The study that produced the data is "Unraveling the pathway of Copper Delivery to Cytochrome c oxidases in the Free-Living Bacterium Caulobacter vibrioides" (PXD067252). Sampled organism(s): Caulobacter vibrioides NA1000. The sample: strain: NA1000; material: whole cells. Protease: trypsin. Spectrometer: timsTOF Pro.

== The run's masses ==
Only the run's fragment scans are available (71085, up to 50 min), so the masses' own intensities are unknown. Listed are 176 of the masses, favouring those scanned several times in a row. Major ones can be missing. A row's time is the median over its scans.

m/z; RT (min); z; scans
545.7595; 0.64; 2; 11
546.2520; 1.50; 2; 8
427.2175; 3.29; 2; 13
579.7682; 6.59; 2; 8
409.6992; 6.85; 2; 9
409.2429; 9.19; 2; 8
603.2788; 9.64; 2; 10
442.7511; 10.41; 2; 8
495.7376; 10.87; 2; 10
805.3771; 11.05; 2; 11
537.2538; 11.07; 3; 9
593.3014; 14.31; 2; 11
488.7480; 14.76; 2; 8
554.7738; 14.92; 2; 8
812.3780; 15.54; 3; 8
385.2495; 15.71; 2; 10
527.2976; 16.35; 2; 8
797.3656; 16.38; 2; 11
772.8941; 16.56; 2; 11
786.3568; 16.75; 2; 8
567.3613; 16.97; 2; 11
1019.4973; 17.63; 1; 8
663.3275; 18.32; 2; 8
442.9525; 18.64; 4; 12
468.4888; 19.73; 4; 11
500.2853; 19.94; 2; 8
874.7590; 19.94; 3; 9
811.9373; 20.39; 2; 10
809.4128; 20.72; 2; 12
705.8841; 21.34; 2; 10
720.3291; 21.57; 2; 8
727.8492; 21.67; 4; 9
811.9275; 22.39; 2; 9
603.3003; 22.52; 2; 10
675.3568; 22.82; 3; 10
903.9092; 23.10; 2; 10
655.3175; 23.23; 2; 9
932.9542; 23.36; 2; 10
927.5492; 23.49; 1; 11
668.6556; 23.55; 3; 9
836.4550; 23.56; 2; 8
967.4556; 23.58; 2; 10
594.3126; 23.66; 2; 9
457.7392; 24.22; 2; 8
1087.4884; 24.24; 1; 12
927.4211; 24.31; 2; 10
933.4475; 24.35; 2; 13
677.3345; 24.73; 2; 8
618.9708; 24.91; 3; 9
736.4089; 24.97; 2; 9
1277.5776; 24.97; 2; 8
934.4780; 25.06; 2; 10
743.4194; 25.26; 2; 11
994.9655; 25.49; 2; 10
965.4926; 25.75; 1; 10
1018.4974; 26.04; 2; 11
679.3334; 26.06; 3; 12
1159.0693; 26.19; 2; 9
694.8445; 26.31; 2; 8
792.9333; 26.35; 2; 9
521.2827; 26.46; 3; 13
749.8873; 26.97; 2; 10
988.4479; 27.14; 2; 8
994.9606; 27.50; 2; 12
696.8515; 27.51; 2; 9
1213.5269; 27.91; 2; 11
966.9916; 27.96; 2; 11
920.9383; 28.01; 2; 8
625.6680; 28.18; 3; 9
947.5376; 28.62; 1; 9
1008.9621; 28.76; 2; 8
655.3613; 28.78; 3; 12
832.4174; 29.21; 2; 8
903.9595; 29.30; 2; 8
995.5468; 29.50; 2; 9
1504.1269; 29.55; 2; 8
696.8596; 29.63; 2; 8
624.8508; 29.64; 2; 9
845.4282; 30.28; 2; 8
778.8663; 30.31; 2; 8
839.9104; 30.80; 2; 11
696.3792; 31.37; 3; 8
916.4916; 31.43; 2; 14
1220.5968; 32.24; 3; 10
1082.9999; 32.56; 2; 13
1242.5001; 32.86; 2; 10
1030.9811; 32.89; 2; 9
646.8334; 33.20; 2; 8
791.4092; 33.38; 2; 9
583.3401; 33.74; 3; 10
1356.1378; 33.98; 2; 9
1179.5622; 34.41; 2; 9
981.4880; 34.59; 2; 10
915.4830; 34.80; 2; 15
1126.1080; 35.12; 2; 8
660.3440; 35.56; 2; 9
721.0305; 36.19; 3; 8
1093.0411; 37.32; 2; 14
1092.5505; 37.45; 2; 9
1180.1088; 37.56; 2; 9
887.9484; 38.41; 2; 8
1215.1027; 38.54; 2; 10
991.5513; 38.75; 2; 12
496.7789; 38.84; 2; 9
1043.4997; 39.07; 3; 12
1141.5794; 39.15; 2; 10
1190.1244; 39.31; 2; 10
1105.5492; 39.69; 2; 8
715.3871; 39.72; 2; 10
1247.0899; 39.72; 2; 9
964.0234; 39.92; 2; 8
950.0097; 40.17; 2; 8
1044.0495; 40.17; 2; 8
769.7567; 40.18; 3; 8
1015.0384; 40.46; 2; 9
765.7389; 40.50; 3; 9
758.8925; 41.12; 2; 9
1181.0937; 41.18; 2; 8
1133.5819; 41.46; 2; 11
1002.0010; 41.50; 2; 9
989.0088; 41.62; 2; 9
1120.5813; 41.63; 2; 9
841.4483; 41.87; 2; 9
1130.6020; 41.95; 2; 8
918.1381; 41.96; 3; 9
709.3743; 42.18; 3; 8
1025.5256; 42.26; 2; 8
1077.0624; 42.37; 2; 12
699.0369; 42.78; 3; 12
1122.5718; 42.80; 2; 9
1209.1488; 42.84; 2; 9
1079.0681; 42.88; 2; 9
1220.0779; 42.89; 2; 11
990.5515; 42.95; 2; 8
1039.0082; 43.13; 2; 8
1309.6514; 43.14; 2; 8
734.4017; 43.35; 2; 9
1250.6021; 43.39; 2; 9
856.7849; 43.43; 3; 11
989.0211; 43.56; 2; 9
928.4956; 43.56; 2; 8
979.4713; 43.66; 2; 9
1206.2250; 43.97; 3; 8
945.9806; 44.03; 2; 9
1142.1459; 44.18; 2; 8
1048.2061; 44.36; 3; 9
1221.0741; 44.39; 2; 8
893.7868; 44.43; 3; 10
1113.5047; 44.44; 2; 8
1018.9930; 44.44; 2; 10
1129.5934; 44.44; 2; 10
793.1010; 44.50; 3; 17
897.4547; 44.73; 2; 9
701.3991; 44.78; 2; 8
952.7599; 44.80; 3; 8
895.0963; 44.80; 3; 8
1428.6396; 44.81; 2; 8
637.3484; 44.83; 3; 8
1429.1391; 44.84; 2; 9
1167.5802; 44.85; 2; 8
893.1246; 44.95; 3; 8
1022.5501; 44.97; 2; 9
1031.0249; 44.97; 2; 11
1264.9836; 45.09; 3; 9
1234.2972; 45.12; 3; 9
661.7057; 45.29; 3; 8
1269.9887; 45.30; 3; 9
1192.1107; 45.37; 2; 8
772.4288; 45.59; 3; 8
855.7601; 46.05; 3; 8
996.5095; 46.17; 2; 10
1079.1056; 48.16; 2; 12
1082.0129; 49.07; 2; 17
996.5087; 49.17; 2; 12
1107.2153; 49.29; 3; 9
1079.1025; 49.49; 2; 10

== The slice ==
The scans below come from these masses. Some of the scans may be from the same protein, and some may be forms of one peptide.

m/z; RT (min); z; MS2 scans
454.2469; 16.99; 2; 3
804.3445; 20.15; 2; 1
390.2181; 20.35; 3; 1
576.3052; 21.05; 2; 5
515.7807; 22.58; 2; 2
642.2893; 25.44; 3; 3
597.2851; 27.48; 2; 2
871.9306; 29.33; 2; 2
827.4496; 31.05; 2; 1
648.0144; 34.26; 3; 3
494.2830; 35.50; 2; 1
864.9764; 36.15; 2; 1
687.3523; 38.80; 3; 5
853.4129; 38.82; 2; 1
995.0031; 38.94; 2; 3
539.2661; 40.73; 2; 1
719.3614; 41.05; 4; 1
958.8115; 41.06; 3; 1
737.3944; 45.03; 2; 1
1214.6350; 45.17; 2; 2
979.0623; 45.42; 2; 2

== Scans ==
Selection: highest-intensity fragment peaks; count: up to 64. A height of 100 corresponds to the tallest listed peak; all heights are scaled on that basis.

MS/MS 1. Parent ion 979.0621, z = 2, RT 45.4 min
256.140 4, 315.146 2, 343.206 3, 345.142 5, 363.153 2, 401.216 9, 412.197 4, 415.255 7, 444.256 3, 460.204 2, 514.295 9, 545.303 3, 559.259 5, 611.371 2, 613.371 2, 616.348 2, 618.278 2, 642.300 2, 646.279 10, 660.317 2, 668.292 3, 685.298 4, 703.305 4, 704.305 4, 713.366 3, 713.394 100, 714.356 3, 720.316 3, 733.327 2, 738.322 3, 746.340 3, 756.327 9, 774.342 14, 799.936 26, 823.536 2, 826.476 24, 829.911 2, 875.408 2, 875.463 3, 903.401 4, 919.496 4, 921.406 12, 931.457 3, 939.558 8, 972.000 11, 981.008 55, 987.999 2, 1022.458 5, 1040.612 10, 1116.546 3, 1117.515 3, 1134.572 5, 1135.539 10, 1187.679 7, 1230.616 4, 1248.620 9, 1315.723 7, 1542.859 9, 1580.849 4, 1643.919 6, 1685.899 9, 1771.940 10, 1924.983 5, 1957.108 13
Identified fragments: 919.496 (y8), 1134.572 (y10 +TN), 1542.859 (y14), 1643.919 (y15 +T), 415.255 (b4), 611.371 (b6 +PV), 823.536 (b8 +VI), 1957.108 (precursor)
Possible identities:
1. SLITPVVITNGEAFQIVR 90%
Source protein: phosphoenolpyruvate--protein phosphotransferase (CCNA_00571, A0A0H3C647)

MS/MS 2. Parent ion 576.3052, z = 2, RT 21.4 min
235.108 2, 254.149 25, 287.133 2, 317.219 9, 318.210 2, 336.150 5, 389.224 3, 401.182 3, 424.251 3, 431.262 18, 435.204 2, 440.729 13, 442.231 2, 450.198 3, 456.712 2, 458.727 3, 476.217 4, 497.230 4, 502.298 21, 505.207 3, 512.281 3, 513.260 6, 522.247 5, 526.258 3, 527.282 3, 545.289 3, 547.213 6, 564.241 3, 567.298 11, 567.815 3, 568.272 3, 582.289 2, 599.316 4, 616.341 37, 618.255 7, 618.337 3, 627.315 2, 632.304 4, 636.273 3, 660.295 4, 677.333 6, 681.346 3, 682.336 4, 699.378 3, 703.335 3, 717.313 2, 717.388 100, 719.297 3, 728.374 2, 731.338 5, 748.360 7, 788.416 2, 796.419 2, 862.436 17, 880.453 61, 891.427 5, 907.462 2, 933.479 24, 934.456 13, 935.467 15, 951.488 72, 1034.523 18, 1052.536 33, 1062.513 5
Identified fragments: -
Possible identities: unidentified

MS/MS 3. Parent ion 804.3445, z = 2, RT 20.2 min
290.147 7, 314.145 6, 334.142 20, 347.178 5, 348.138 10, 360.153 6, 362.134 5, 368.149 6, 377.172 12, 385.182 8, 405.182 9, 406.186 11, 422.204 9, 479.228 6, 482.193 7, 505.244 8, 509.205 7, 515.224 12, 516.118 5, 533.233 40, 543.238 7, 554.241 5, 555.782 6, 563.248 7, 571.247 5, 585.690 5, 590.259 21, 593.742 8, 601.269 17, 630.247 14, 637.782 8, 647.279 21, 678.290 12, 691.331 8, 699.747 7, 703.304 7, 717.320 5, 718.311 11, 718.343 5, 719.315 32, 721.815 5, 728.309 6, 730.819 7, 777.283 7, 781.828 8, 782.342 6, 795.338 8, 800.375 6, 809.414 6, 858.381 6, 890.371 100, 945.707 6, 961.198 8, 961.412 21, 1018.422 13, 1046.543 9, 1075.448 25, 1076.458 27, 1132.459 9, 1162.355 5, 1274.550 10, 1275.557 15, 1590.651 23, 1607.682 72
Identified fragments: 348.138 (y3 +AEE), 678.290 (y6 +DSK), 890.371 (y8 +PD), 961.412 (y9 +A), 1018.422 (y10 +G), 1075.448 (y11 +G), 1274.550 (y13 +AQ), 637.782 (y13²⁺), 334.142 (b3 +ADF), 405.182 (b4 +A), 533.233 (b5 +Q), 590.259 (b6 +G), 647.279 (b7 +G), 718.311 (b8 +A), 1132.459 (b12), 730.819 (b15²⁺ +KAE), 593.742 (y12-NH3²⁺), 515.224 (b5-H2O), 630.247 (b7-NH3), 721.815 (b15-H2O²⁺), 505.244 (a5), 795.338 (precursor-H2O²⁺), 1607.682 (precursor), 314.145 (int. AQGG), 543.238 (int. PDDSK), 1076.458 (y11 13C), 1275.557 (y13 13C)
Possible identities:
1. ADFAQGGAPDDSKAEE 99%
Source protein: Alanine--tRNA ligase (alaS, Q9A5C1)

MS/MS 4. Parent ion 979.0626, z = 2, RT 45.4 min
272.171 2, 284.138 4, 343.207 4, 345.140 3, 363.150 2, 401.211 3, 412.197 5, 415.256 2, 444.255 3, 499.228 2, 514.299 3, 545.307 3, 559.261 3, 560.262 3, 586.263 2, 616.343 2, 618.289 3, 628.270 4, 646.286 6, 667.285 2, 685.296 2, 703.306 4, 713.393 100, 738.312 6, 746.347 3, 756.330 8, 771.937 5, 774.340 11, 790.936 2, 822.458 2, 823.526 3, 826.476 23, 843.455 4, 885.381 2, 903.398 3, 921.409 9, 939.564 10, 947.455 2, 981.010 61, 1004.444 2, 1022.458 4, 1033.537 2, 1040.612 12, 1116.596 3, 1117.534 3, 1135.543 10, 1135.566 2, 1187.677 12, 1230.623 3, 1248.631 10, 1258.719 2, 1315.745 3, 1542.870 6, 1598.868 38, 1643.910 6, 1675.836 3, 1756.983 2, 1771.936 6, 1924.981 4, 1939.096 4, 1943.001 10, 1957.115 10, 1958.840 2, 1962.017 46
The same precursor as scan 1 and at about the same time. The peaks in common include that scan's b4, b8, y14 and y15.
Identified fragments: 1033.537 (y9), 1542.870 (y14), 771.937 (y14²⁺), 1643.910 (y15 +T), 822.458 (y15²⁺), 1756.983 (y16 +I), 415.256 (b4), 823.526 (b8), 1116.596 (y10-H2O), 1230.623 (y11-NH3), 1957.115 (precursor)
Possible identities:
1. SLITPVVITNGEAFQIVR 90%
Source protein: phosphoenolpyruvate--protein phosphotransferase (CCNA_00571, A0A0H3C647)

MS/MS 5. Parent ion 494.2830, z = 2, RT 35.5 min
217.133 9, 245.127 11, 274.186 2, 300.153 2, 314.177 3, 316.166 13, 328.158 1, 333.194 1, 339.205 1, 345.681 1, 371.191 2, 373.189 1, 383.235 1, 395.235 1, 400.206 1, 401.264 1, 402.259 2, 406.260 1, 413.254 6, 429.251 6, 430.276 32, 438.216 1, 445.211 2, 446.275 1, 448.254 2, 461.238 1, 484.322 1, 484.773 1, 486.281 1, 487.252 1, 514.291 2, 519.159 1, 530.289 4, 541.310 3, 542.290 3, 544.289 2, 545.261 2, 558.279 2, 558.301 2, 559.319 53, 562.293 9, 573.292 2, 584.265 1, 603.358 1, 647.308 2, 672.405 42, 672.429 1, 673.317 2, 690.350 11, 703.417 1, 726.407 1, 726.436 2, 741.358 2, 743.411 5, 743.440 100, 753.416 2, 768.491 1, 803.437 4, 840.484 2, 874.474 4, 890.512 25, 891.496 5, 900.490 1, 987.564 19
Identified fragments: 274.186 (y2 +VR), 430.276 (y4 +GV), 559.319 (y5 +E), 672.405 (y6 +I), 743.440 (y7 +A), 890.512 (y8 +F), 245.127 (b2 +PF), 316.166 (b3 +A), 429.251 (b4 +I), 558.301 (b5 +E), 413.254 (y4-NH3), 541.310 (y5-H2O), 542.290 (y5-NH3), 726.407 (y7-NH3), 217.133 (a2), 987.564 (precursor), 300.153 (int. IEG), 371.191 (int. AIEG), 461.238 (int. FAIE)
Possible identities:
1. PFAIEGVVR 90%
Source protein: Riboflavin biosynthesis protein (CCNA_00740, A0A0H3C659)

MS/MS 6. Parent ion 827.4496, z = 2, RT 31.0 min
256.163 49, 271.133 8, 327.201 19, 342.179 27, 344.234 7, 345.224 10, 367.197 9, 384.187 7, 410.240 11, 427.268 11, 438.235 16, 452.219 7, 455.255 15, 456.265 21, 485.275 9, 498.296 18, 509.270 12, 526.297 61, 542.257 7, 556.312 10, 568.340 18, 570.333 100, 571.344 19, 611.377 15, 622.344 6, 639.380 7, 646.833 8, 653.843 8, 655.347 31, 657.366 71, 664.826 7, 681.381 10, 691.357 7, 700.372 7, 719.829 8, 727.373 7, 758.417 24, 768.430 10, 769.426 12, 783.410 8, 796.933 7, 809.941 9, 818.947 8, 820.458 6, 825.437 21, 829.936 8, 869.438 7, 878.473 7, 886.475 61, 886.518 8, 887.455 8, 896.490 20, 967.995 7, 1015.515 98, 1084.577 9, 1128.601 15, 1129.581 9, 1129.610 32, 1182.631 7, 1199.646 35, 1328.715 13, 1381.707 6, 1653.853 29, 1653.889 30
Identified fragments: 345.224 (y3 +AVR), 570.333 (y5 +PQ), 657.366 (y6 +S), 758.417 (y7 +T), 886.475 (y8 +Q), 1015.515 (y9 +E), 1128.601 (y10 +L), 1199.646 (y11 +A), 256.163 (b3 +ALA), 327.201 (b4 +A), 455.255 (b5 +Q), 526.297 (b6 +A), 639.380 (b7 +L), 768.430 (b8 +E), 896.490 (b9 +Q), 1084.577 (b11 +TS), 456.265 (y4-NH3), 869.438 (y8-NH3), 1182.631 (y11-NH3), 655.347 (y12-H2O²⁺), 1381.707 (y13-NH3), 691.357 (y13-NH3²⁺), 783.410 (y15-NH3²⁺), 438.235 (b5-NH3), 509.270 (b6-NH3), 622.344 (b7-NH3), 878.473 (b9-H2O), 427.268 (a5), 818.947 (precursor-NH3²⁺), 1653.889 (precursor), 342.179 (int. AAQA), 384.187 (int. SPQA)
Possible identities:
1. ALAAQALEQTSPQAVR 99%
Source protein: phosphoenolpyruvate--protein phosphotransferase (CCNA_00571, A0A0H3C647)

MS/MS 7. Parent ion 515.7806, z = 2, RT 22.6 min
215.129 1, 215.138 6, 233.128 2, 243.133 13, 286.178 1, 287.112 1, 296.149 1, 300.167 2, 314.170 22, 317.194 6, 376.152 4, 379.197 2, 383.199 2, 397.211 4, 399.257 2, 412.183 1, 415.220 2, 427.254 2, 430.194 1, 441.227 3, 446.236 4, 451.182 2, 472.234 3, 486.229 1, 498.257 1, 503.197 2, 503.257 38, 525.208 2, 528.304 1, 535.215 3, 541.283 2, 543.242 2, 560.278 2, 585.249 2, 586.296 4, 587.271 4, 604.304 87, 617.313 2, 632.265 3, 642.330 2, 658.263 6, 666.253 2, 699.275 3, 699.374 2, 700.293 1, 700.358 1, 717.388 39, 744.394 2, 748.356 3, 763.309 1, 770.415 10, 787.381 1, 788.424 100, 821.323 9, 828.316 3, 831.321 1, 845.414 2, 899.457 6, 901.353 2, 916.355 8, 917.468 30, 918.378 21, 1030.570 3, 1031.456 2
Identified fragments: 317.194 (y3 +AAR), 446.236 (y4 +E), 503.257 (y5 +G), 604.304 (y6 +T), 717.388 (y7 +L), 788.424 (y8 +A), 917.468 (y9 +E), 243.133 (b2 +IE), 314.170 (b3 +A), 427.254 (b4 +L), 528.304 (b5 +T), 300.167 (y3-NH3), 486.229 (y5-NH3), 586.296 (y6-H2O), 699.374 (y7-H2O), 700.358 (y7-NH3), 770.415 (y8-H2O), 899.457 (y9-H2O), 215.138 (a2), 286.178 (a3), 399.257 (a4), 415.220 (int. EALT)
Possible identities:
1. IEALTGEAAR 99%
Source protein: Alanine--tRNA ligase (alaS, Q9A5C1)

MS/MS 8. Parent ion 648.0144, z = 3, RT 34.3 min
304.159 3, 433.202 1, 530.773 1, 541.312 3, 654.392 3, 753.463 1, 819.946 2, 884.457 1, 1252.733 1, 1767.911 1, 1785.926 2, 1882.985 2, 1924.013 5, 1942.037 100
Identified fragments: 304.159 (y2 +ER), 433.202 (y3 +E), 530.773 (y8²⁺), 1785.926 (y15), 541.312 (b5), 654.392 (b6 +I), 753.463 (b7 +V), 1252.733 (b11), 819.946 (b14²⁺ +QEE), 1767.911 (b15 +E), 884.457 (b15²⁺), 1942.037 (precursor)
Possible identities:
1. RAEALIVETLRQEEER 99%
Source protein: Alanine--tRNA ligase (alaS, Q9A5C1)

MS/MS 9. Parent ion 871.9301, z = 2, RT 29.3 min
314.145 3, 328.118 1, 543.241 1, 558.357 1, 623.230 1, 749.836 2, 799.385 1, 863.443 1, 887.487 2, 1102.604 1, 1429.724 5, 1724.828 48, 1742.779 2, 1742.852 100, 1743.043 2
Identified fragments: 558.357 (y6), 887.487 (y9 +AEE), 1102.604 (y11 +SK), 1429.724 (y14 +PDD), 314.145 (b4), 799.385 (y17-NH3²⁺), 623.230 (b7-H2O), 1742.852 (precursor)
Possible identities:
1. QGGAPDDSKAEEGLAAVK 60%
Source protein: Alanine--tRNA ligase (alaS, Q9A5C1), if the peptide is right

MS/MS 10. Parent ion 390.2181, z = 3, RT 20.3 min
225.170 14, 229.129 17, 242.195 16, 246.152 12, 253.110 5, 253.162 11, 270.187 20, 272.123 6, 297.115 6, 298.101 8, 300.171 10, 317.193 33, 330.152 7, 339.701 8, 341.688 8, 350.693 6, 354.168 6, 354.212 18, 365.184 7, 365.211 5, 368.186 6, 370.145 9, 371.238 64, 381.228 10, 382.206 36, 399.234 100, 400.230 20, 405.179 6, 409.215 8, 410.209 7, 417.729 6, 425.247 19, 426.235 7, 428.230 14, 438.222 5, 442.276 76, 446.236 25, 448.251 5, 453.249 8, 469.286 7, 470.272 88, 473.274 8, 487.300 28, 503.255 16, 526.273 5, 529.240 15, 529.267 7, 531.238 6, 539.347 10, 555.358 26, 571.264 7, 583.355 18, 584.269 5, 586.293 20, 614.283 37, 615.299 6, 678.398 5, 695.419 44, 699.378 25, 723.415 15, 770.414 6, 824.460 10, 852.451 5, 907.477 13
Against scan 7, this peptide measures about 138.09 Da heavier. Shared peaks include scan 7's y3, y4 and y5.
Identified fragments: 317.193 (y3 +AAR), 446.236 (y4 +E), 503.255 (y5 +G), 586.293 (y6 +T(-18.01)), 699.378 (y7 +L), 770.414 (y8 +A), 399.234 (b3 +RIE), 470.272 (b4 +A), 583.355 (b5 +L), 723.415 (b7 +T(-18.01)G), 852.451 (b8 +E), 229.129 (y2-NH3), 428.230 (y4-H2O), 253.162 (b2-NH3), 381.228 (b3-H2O), 382.206 (b3-NH3), 453.249 (b4-NH3), 417.729 (b8-H2O²⁺), 242.195 (a2), 371.238 (a3), 442.276 (a4), 555.358 (a5), 695.419 (a7), 824.460 (a8), 272.123 (int. EAA)
Possible identities:
1. RIEALT(-18.01)GEAAR 90%
Source protein: Alanine--tRNA ligase (alaS, Q9A5C1)

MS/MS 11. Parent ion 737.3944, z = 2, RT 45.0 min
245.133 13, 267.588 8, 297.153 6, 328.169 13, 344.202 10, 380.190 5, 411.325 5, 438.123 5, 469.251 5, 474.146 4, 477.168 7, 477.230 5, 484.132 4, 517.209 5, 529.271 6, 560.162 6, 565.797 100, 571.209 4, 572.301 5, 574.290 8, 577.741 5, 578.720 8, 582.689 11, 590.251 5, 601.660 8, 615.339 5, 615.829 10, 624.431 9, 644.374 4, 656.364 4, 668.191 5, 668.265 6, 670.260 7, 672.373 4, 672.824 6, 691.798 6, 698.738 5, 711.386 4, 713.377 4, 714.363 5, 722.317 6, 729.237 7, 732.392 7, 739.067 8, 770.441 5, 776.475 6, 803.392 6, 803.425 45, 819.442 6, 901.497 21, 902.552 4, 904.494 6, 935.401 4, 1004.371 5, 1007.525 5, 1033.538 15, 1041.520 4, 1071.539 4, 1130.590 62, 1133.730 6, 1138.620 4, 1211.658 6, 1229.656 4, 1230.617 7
Identified fragments: 732.392 (y6), 803.425 (y7 +A), 1033.538 (y9 +MV), 1130.590 (y10 +P), 565.797 (y10²⁺), 1229.656 (y11 +V), 615.339 (y11²⁺), 245.133 (b2 +IM), 344.202 (b3 +V), 572.301 (b5 +PM), 1211.658 (y11-H2O), 328.169 (int. MVP)
Possible identities:
1. IMVPMVASLDELR 99%
Source protein: phosphoenolpyruvate--protein phosphotransferase (CCNA_00571, A0A0H3C647)

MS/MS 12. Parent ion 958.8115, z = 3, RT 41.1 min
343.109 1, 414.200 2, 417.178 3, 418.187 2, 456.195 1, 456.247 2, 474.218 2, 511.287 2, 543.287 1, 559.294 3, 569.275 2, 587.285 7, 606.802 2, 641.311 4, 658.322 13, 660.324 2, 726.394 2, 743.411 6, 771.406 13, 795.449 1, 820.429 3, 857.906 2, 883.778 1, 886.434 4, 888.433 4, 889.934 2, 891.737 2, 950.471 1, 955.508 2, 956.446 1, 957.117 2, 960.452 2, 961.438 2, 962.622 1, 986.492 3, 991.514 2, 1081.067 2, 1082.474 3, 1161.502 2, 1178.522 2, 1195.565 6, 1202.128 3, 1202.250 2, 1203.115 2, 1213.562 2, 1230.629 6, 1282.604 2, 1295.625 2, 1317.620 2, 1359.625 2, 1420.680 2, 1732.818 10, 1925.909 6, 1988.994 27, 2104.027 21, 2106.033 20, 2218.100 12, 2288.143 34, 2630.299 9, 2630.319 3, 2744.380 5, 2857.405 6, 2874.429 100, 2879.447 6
Identified fragments: 1420.680 (y13), 889.934 (y17²⁺), 1988.994 (y19 +PL), 2104.027 (y20 +D), 2288.143 (y22 +AI), 2630.299 (y26), 417.178 (b4), 587.285 (b6 +GL), 658.322 (b7 +A), 771.406 (b8 +I), 886.434 (b9 +D), 986.492 (y19-NH3²⁺), 456.195 (b5-H2O), 569.275 (b6-H2O), 559.294 (a6), 743.411 (a8), 2874.429 (precursor), 456.247 (int. PLGST)
Possible identities:
1. MLGDGLAIDPLGSTLHAPC(+57.02)DGSVVSVHR 90%
Source protein: phosphoenolpyruvate--protein phosphotransferase (CCNA_00571, A0A0H3C647)

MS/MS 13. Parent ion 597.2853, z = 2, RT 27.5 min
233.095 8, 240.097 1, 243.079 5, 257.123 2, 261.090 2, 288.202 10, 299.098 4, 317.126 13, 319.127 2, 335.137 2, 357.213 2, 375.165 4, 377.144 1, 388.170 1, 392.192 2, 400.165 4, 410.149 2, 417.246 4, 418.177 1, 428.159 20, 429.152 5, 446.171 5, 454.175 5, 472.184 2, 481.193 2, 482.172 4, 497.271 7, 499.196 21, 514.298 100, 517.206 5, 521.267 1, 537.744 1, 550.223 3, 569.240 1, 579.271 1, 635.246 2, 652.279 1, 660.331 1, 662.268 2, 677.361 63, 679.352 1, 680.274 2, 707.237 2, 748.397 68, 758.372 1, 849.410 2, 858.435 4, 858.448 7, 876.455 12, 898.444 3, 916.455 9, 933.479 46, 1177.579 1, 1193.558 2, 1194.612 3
Identified fragments: 288.202 (y2 +LR), 417.246 (y3 +E), 514.298 (y4 +P), 677.361 (y5 +Y), 748.397 (y6 +A), 876.455 (y7 +Q), 933.479 (y8 +G), 261.090 (b2 +EM), 446.171 (b4 +GQ), 517.206 (b5 +A), 680.274 (b6 +Y), 497.271 (y4-NH3), 660.331 (y5-NH3), 858.448 (y7-H2O), 916.455 (y8-NH3), 243.079 (b2-H2O), 428.159 (b4-H2O), 499.196 (b5-H2O), 233.095 (a2), 418.177 (a4), 652.279 (a6), 1193.558 (precursor), 257.123 (int. GQA), 317.126 (int. MGQ)
Possible identities:
1. EMGQAYPELR 99%
Source protein: Alanine--tRNA ligase (alaS, Q9A5C1)

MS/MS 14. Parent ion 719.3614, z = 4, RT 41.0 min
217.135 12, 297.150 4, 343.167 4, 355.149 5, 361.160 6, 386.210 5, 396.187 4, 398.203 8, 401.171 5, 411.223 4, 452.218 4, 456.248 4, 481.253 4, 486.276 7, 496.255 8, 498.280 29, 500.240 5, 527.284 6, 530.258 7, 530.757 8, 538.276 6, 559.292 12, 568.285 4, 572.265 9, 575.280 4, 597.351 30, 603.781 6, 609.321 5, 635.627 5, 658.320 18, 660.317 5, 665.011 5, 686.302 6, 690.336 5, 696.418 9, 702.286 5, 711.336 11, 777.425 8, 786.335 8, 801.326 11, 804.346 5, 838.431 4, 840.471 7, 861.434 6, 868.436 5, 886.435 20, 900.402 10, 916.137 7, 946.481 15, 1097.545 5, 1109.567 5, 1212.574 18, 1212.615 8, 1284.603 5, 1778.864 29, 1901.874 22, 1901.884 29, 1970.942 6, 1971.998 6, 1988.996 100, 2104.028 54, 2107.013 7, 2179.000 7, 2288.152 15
Same neutral mass as scan 12, at another charge and at about the same time. Shared peaks include that scan's b7, b9, y19, y20 and y22.
Identified fragments: 498.280 (y4), 597.351 (y5 +V), 696.418 (y6 +V), 840.471 (y8 +GS), 1212.574 (y11 +PC(+57.02)D), 861.434 (y16²⁺), 1778.864 (y17 +G), 946.481 (y18²⁺ +L), 1988.996 (y19 +P), 2104.028 (y20 +D), 2288.152 (y22 +AI), 658.320 (b7), 886.435 (b9 +ID), 2179.000 (b22), 481.253 (y4-NH3), 1971.998 (y19-NH3), 868.436 (b9-H2O), 217.135 (a2), 456.248 (int. PLGST)
Possible identities:
1. MLGDGLAIDPLGSTLHAPC(+57.02)DGSVVSVHR 90%
Source protein: phosphoenolpyruvate--protein phosphotransferase (CCNA_00571, A0A0H3C647)
Another precursor seems to contribute: EQPFDDVETVVVDNMHER (3+), giving 572.265 (y4), 686.302 (y5), 900.402 (y7), 1901.874 (y16)

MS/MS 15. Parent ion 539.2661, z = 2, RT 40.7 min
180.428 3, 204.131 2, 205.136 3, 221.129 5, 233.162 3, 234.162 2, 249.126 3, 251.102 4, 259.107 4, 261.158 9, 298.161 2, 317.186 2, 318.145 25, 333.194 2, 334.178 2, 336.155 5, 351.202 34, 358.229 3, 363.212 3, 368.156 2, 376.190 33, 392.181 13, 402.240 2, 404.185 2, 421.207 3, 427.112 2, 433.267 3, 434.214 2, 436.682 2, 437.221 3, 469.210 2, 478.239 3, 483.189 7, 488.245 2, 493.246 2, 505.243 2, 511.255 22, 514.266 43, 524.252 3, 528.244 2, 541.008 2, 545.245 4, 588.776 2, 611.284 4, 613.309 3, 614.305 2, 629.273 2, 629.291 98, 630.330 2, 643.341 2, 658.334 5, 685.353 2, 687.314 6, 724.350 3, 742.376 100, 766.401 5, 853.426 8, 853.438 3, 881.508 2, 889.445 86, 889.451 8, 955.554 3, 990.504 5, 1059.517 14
Identified fragments: 351.202 (y3 +FGK), 514.266 (y4 +Y), 629.291 (y5 +D), 742.376 (y6 +L), 889.445 (y7 +F), 336.155 (b3 +STF), 333.194 (y3-H2O), 334.178 (y3-NH3), 249.126 (y4-NH3²⁺), 611.284 (y5-H2O), 318.145 (b3-H2O), 261.158 (int. FL), 392.181 (int. LDY), 483.189 (int. DYFG)
Possible identities:
1. STFLDYFGK 99%
Source protein: Alanine--tRNA ligase (alaS, Q9A5C1)

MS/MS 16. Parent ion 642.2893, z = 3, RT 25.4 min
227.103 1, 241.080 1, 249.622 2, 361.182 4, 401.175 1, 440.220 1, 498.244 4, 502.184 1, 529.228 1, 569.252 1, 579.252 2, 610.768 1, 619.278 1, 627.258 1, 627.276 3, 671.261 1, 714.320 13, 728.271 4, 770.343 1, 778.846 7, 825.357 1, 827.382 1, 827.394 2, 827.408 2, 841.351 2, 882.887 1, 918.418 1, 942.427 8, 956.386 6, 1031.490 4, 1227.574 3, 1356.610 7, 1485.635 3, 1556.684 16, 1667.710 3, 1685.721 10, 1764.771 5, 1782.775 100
Identified fragments: 361.182 (y3 +GER), 498.244 (y4 +H), 249.622 (y4²⁺), 627.276 (y5 +E), 714.320 (y6 +S), 827.394 (y7 +I), 942.427 (y8 +D), 1227.574 (y11 +DGL), 1356.610 (y12 +E), 1485.635 (y13 +E), 1556.684 (y14 +A), 778.846 (y14²⁺), 1685.721 (y15 +E), 1782.775 (y16 +P), 440.220 (b5), 569.252 (b6 +E), 770.343 (y14-NH3²⁺), 1667.710 (y15-H2O), 1764.771 (y16-H2O), 882.887 (y16-H2O²⁺), 918.418 (y17-H2O²⁺), 227.103 (int. PE)
Possible identities:
1. AAPEAEEDGLDISEHGER 99%
Source protein: Ammonium transporter (CCNA_01399, A0A0H3C797)

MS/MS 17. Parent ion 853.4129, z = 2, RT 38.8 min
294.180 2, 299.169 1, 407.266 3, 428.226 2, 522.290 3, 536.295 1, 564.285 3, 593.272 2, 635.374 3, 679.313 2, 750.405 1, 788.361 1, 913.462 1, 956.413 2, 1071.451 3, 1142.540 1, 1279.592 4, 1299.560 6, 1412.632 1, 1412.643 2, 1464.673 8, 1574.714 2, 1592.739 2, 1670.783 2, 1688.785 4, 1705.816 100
Identified fragments: 294.180 (y2 +FK), 407.266 (y3 +L), 522.290 (y4 +D), 635.374 (y5 +I), 750.405 (y6 +D), 913.462 (y7 +Y), 1142.540 (y9 +DN), 1279.592 (y10 +H), 1464.673 (y12 +GQ), 1592.739 (y13 +Q), 299.169 (b3 +LQG), 564.285 (b5 +QH), 679.313 (b6 +D), 956.413 (b8 +NY), 1071.451 (b9 +D), 1299.560 (b11 +ID), 1412.643 (b12 +L), 1574.714 (y13-H2O), 788.361 (y13-NH3²⁺), 536.295 (a5), 1705.816 (precursor)
Possible identities:
1. LQGQHDNYDIDLFK 99%
Source protein: Alanine--tRNA ligase (alaS, Q9A5C1)

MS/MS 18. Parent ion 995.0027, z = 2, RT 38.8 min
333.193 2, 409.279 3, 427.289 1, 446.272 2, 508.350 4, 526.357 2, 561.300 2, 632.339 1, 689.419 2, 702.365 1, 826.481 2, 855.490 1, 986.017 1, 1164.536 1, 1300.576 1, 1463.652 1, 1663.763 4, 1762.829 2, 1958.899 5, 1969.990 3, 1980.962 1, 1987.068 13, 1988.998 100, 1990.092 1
Identified fragments: 333.193 (y2 +WK), 446.272 (y3 +L), 561.300 (y4 +D), 632.339 (y5 +A), 1300.576 (y11), 1463.652 (y12 +Y), 1663.763 (y14 +TV), 1762.829 (y15 +V), 427.289 (b4), 526.357 (b5 +V), 689.419 (b6 +Y), 826.481 (b7 +H), 409.279 (b4-H2O), 508.350 (b5-H2O), 1988.998 (precursor)
Possible identities:
1. LLVTVYHTDDEAADLWK 99%
Source protein: Alanine--tRNA ligase (alaS, Q9A5C1)

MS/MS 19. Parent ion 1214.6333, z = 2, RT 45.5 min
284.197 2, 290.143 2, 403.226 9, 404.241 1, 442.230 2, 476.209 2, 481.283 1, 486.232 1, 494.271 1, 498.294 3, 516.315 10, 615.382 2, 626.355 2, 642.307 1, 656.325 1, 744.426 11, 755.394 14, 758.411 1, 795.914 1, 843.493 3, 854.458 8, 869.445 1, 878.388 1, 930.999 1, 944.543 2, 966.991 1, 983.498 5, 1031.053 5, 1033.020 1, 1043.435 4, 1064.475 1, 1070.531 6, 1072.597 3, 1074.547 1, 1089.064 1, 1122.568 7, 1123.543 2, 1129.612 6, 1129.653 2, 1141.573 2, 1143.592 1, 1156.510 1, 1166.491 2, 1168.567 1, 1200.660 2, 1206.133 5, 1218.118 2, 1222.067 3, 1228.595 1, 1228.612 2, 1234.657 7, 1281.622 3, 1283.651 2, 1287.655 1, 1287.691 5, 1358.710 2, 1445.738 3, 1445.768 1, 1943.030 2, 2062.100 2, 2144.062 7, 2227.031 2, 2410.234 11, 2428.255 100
Identified fragments: 290.143 (y2 +DR), 403.226 (y3 +L), 516.315 (y4 +L), 615.382 (y5 +V), 744.426 (y6 +E), 843.493 (y7 +V), 944.543 (y8 +T), 1072.597 (y9 +Q), 1129.612 (y10 +G), 1200.660 (y11 +A), 1287.691 (y12 +S), 1358.710 (y13 +A), 1445.768 (y14 +S), 1122.568 (y22²⁺), 284.197 (b3 +AIV), 498.294 (b5 +VD), 626.355 (b7 +GA), 755.394 (b8 +E), 854.458 (b9 +V), 983.498 (b10 +E), 1070.531 (b11 +S), 1141.573 (b12 +A), 1228.612 (b13 +S), 1123.543 (b12-H2O), 1281.622 (b14-H2O), 1206.133 (precursor-NH3²⁺), 2428.255 (precursor)
Possible identities:
1. AIVVDGAEVESASAGQTVEVLLDR 99%
Source protein: Alanine--tRNA ligase (alaS, Q9A5C1)

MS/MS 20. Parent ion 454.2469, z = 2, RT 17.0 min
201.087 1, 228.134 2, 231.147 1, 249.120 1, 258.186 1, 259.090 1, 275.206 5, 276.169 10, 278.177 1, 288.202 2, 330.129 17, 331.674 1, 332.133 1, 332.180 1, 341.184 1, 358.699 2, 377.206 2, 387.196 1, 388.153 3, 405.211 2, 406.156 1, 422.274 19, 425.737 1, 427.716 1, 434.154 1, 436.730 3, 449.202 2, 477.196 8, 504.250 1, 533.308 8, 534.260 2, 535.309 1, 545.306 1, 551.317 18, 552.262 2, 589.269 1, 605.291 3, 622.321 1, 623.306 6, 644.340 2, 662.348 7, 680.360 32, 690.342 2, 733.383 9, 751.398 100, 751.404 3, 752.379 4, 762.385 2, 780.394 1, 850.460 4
Identified fragments: 275.206 (y2 +KK), 422.274 (y3 +F), 551.317 (y4 +E), 680.360 (y5 +E), 751.398 (y6 +A), 850.460 (y7 +V), 425.737 (y7²⁺), 228.134 (b3 +GVA), 533.308 (y4-H2O), 662.348 (y5-H2O), 331.674 (y5-H2O²⁺), 733.383 (y6-H2O), 201.087 (int. AE), 259.090 (int. EE), 276.169 (int. FK), 330.129 (int. AEE), 405.211 (int. EFK), 477.196 (int. AEEF)
Possible identities:
1. GVAEEFKK 99%
Source protein: Alanine--tRNA ligase (alaS, Q9A5C1)

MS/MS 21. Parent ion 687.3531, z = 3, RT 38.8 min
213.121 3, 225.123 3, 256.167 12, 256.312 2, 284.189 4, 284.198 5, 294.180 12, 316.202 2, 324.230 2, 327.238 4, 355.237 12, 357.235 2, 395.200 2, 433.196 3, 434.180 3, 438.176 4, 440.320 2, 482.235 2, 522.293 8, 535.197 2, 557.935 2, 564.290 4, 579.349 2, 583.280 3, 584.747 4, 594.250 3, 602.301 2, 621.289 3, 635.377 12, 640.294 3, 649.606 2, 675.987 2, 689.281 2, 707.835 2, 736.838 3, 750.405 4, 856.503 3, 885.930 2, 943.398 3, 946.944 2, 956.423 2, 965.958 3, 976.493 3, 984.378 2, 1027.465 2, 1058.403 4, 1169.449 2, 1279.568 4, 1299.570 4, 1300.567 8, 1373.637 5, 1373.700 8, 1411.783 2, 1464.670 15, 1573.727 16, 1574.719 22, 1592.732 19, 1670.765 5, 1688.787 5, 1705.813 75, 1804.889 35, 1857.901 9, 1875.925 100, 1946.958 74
Compared with scan 17, the neutral mass is about 354.23 Da heavier. The peaks in common include that scan's y2, y4, y5, y6, y12 and y13.
Identified fragments: 294.180 (y2 +FK), 522.293 (y4 +DL), 635.377 (y5 +I), 750.405 (y6 +D), 640.294 (y10²⁺), 1464.670 (y12 +GQ), 1592.732 (y13 +Q), 1705.813 (y14 +L), 1804.889 (y15 +V), 602.301 (y15³⁺), 1875.925 (y16 +A), 1946.958 (y17 +A), 256.167 (b3 +IAA), 355.237 (b4 +V), 1574.719 (y13-H2O), 1688.787 (y14-NH3), 1857.901 (y16-H2O), 579.349 (b6-NH3), 327.238 (a4), 284.198 (int. AVL), 438.176 (int. GQHD)
Possible identities:
1. IAAVLQGQHDNYDIDLFK 99%
Source protein: Alanine--tRNA ligase (alaS, Q9A5C1)

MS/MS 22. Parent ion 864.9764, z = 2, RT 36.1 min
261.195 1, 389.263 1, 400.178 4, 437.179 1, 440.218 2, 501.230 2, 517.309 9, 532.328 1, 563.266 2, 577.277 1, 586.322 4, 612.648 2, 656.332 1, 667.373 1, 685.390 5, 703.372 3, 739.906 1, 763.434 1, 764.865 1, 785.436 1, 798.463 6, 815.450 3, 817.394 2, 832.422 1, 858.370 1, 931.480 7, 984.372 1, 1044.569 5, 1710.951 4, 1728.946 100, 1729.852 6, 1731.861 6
Identified fragments: 517.309 (y5), 703.372 (y7 +AD), 931.480 (y9 +LD), 1044.569 (y10 +I), 815.450 (y16²⁺), 685.390 (b7), 798.463 (b8 +I), 667.373 (b7-H2O), 1728.946 (precursor)
Possible identities:
1. VKDGATLILDADAGTLR 90%
Source protein: phosphoenolpyruvate--protein phosphotransferase (CCNA_00571, A0A0H3C647)

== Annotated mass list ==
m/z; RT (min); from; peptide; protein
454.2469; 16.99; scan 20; GVAEEFKK; alaS
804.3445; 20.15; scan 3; ADFAQGGAPDDSKAEE; alaS
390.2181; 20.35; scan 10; RIEALT(-18.01)GEAAR; alaS
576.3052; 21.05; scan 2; unlabelled; -
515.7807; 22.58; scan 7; IEALTGEAAR; alaS
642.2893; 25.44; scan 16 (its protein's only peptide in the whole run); AAPEAEEDGLDISEHGER; Ammonium transporter (A0A0H3C797) (rests on one peptide)
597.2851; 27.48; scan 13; EMGQAYPELR; alaS
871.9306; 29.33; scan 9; QGGAPDDSKAEEGLAAVK (uncertain); alaS, if the peptide is right
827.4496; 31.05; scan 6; ALAAQALEQTSPQAVR; phosphoenolpyruvate--protein phosphotransferase (A0A0H3C647)
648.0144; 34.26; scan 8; RAEALIVETLRQEEER; alaS
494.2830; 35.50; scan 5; PFAIEGVVR; Riboflavin biosynthesis protein (A0A0H3C659)
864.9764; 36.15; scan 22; VKDGATLILDADAGTLR; phosphoenolpyruvate--protein phosphotransferase (A0A0H3C647)
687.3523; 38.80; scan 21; IAAVLQGQHDNYDIDLFK; alaS
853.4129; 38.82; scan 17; LQGQHDNYDIDLFK; alaS
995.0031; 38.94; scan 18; LLVTVYHTDDEAADLWK; alaS
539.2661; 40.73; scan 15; STFLDYFGK; alaS
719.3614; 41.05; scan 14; MLGDGLAIDPLGSTLHAPC(+57.02)DGSVVSVHR; phosphoenolpyruvate--protein phosphotransferase (A0A0H3C647)
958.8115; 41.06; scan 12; MLGDGLAIDPLGSTLHAPC(+57.02)DGSVVSVHR; phosphoenolpyruvate--protein phosphotransferase (A0A0H3C647)
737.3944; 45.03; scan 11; IMVPMVASLDELR; phosphoenolpyruvate--protein phosphotransferase (A0A0H3C647)
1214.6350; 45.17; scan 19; AIVVDGAEVESASAGQTVEVLLDR; alaS
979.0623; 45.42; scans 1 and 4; SLITPVVITNGEAFQIVR; phosphoenolpyruvate--protein phosphotransferase (A0A0H3C647)

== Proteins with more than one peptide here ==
- Scans 1, 4, 6, 11, 12, 14 and 22: 5 peptides of phosphoenolpyruvate--protein phosphotransferase (CCNA_00571, A0A0H3C647). These scans cover residues 57-84, 145-162, 517-533, 693-705 and 847-862 of its 878 residues.
- Scans 3, 7, 8, 10, 13, 15, 17, 18, 19, 20 and 21: 11 peptides of Alanine--tRNA ligase (alaS, Q9A5C1). These scans cover residues 9-17, 125-141, 234-251, 333-358, 471-494, 701-711, 794-801 and 854-869 of its 880 residues. Scan 9 may belong here too.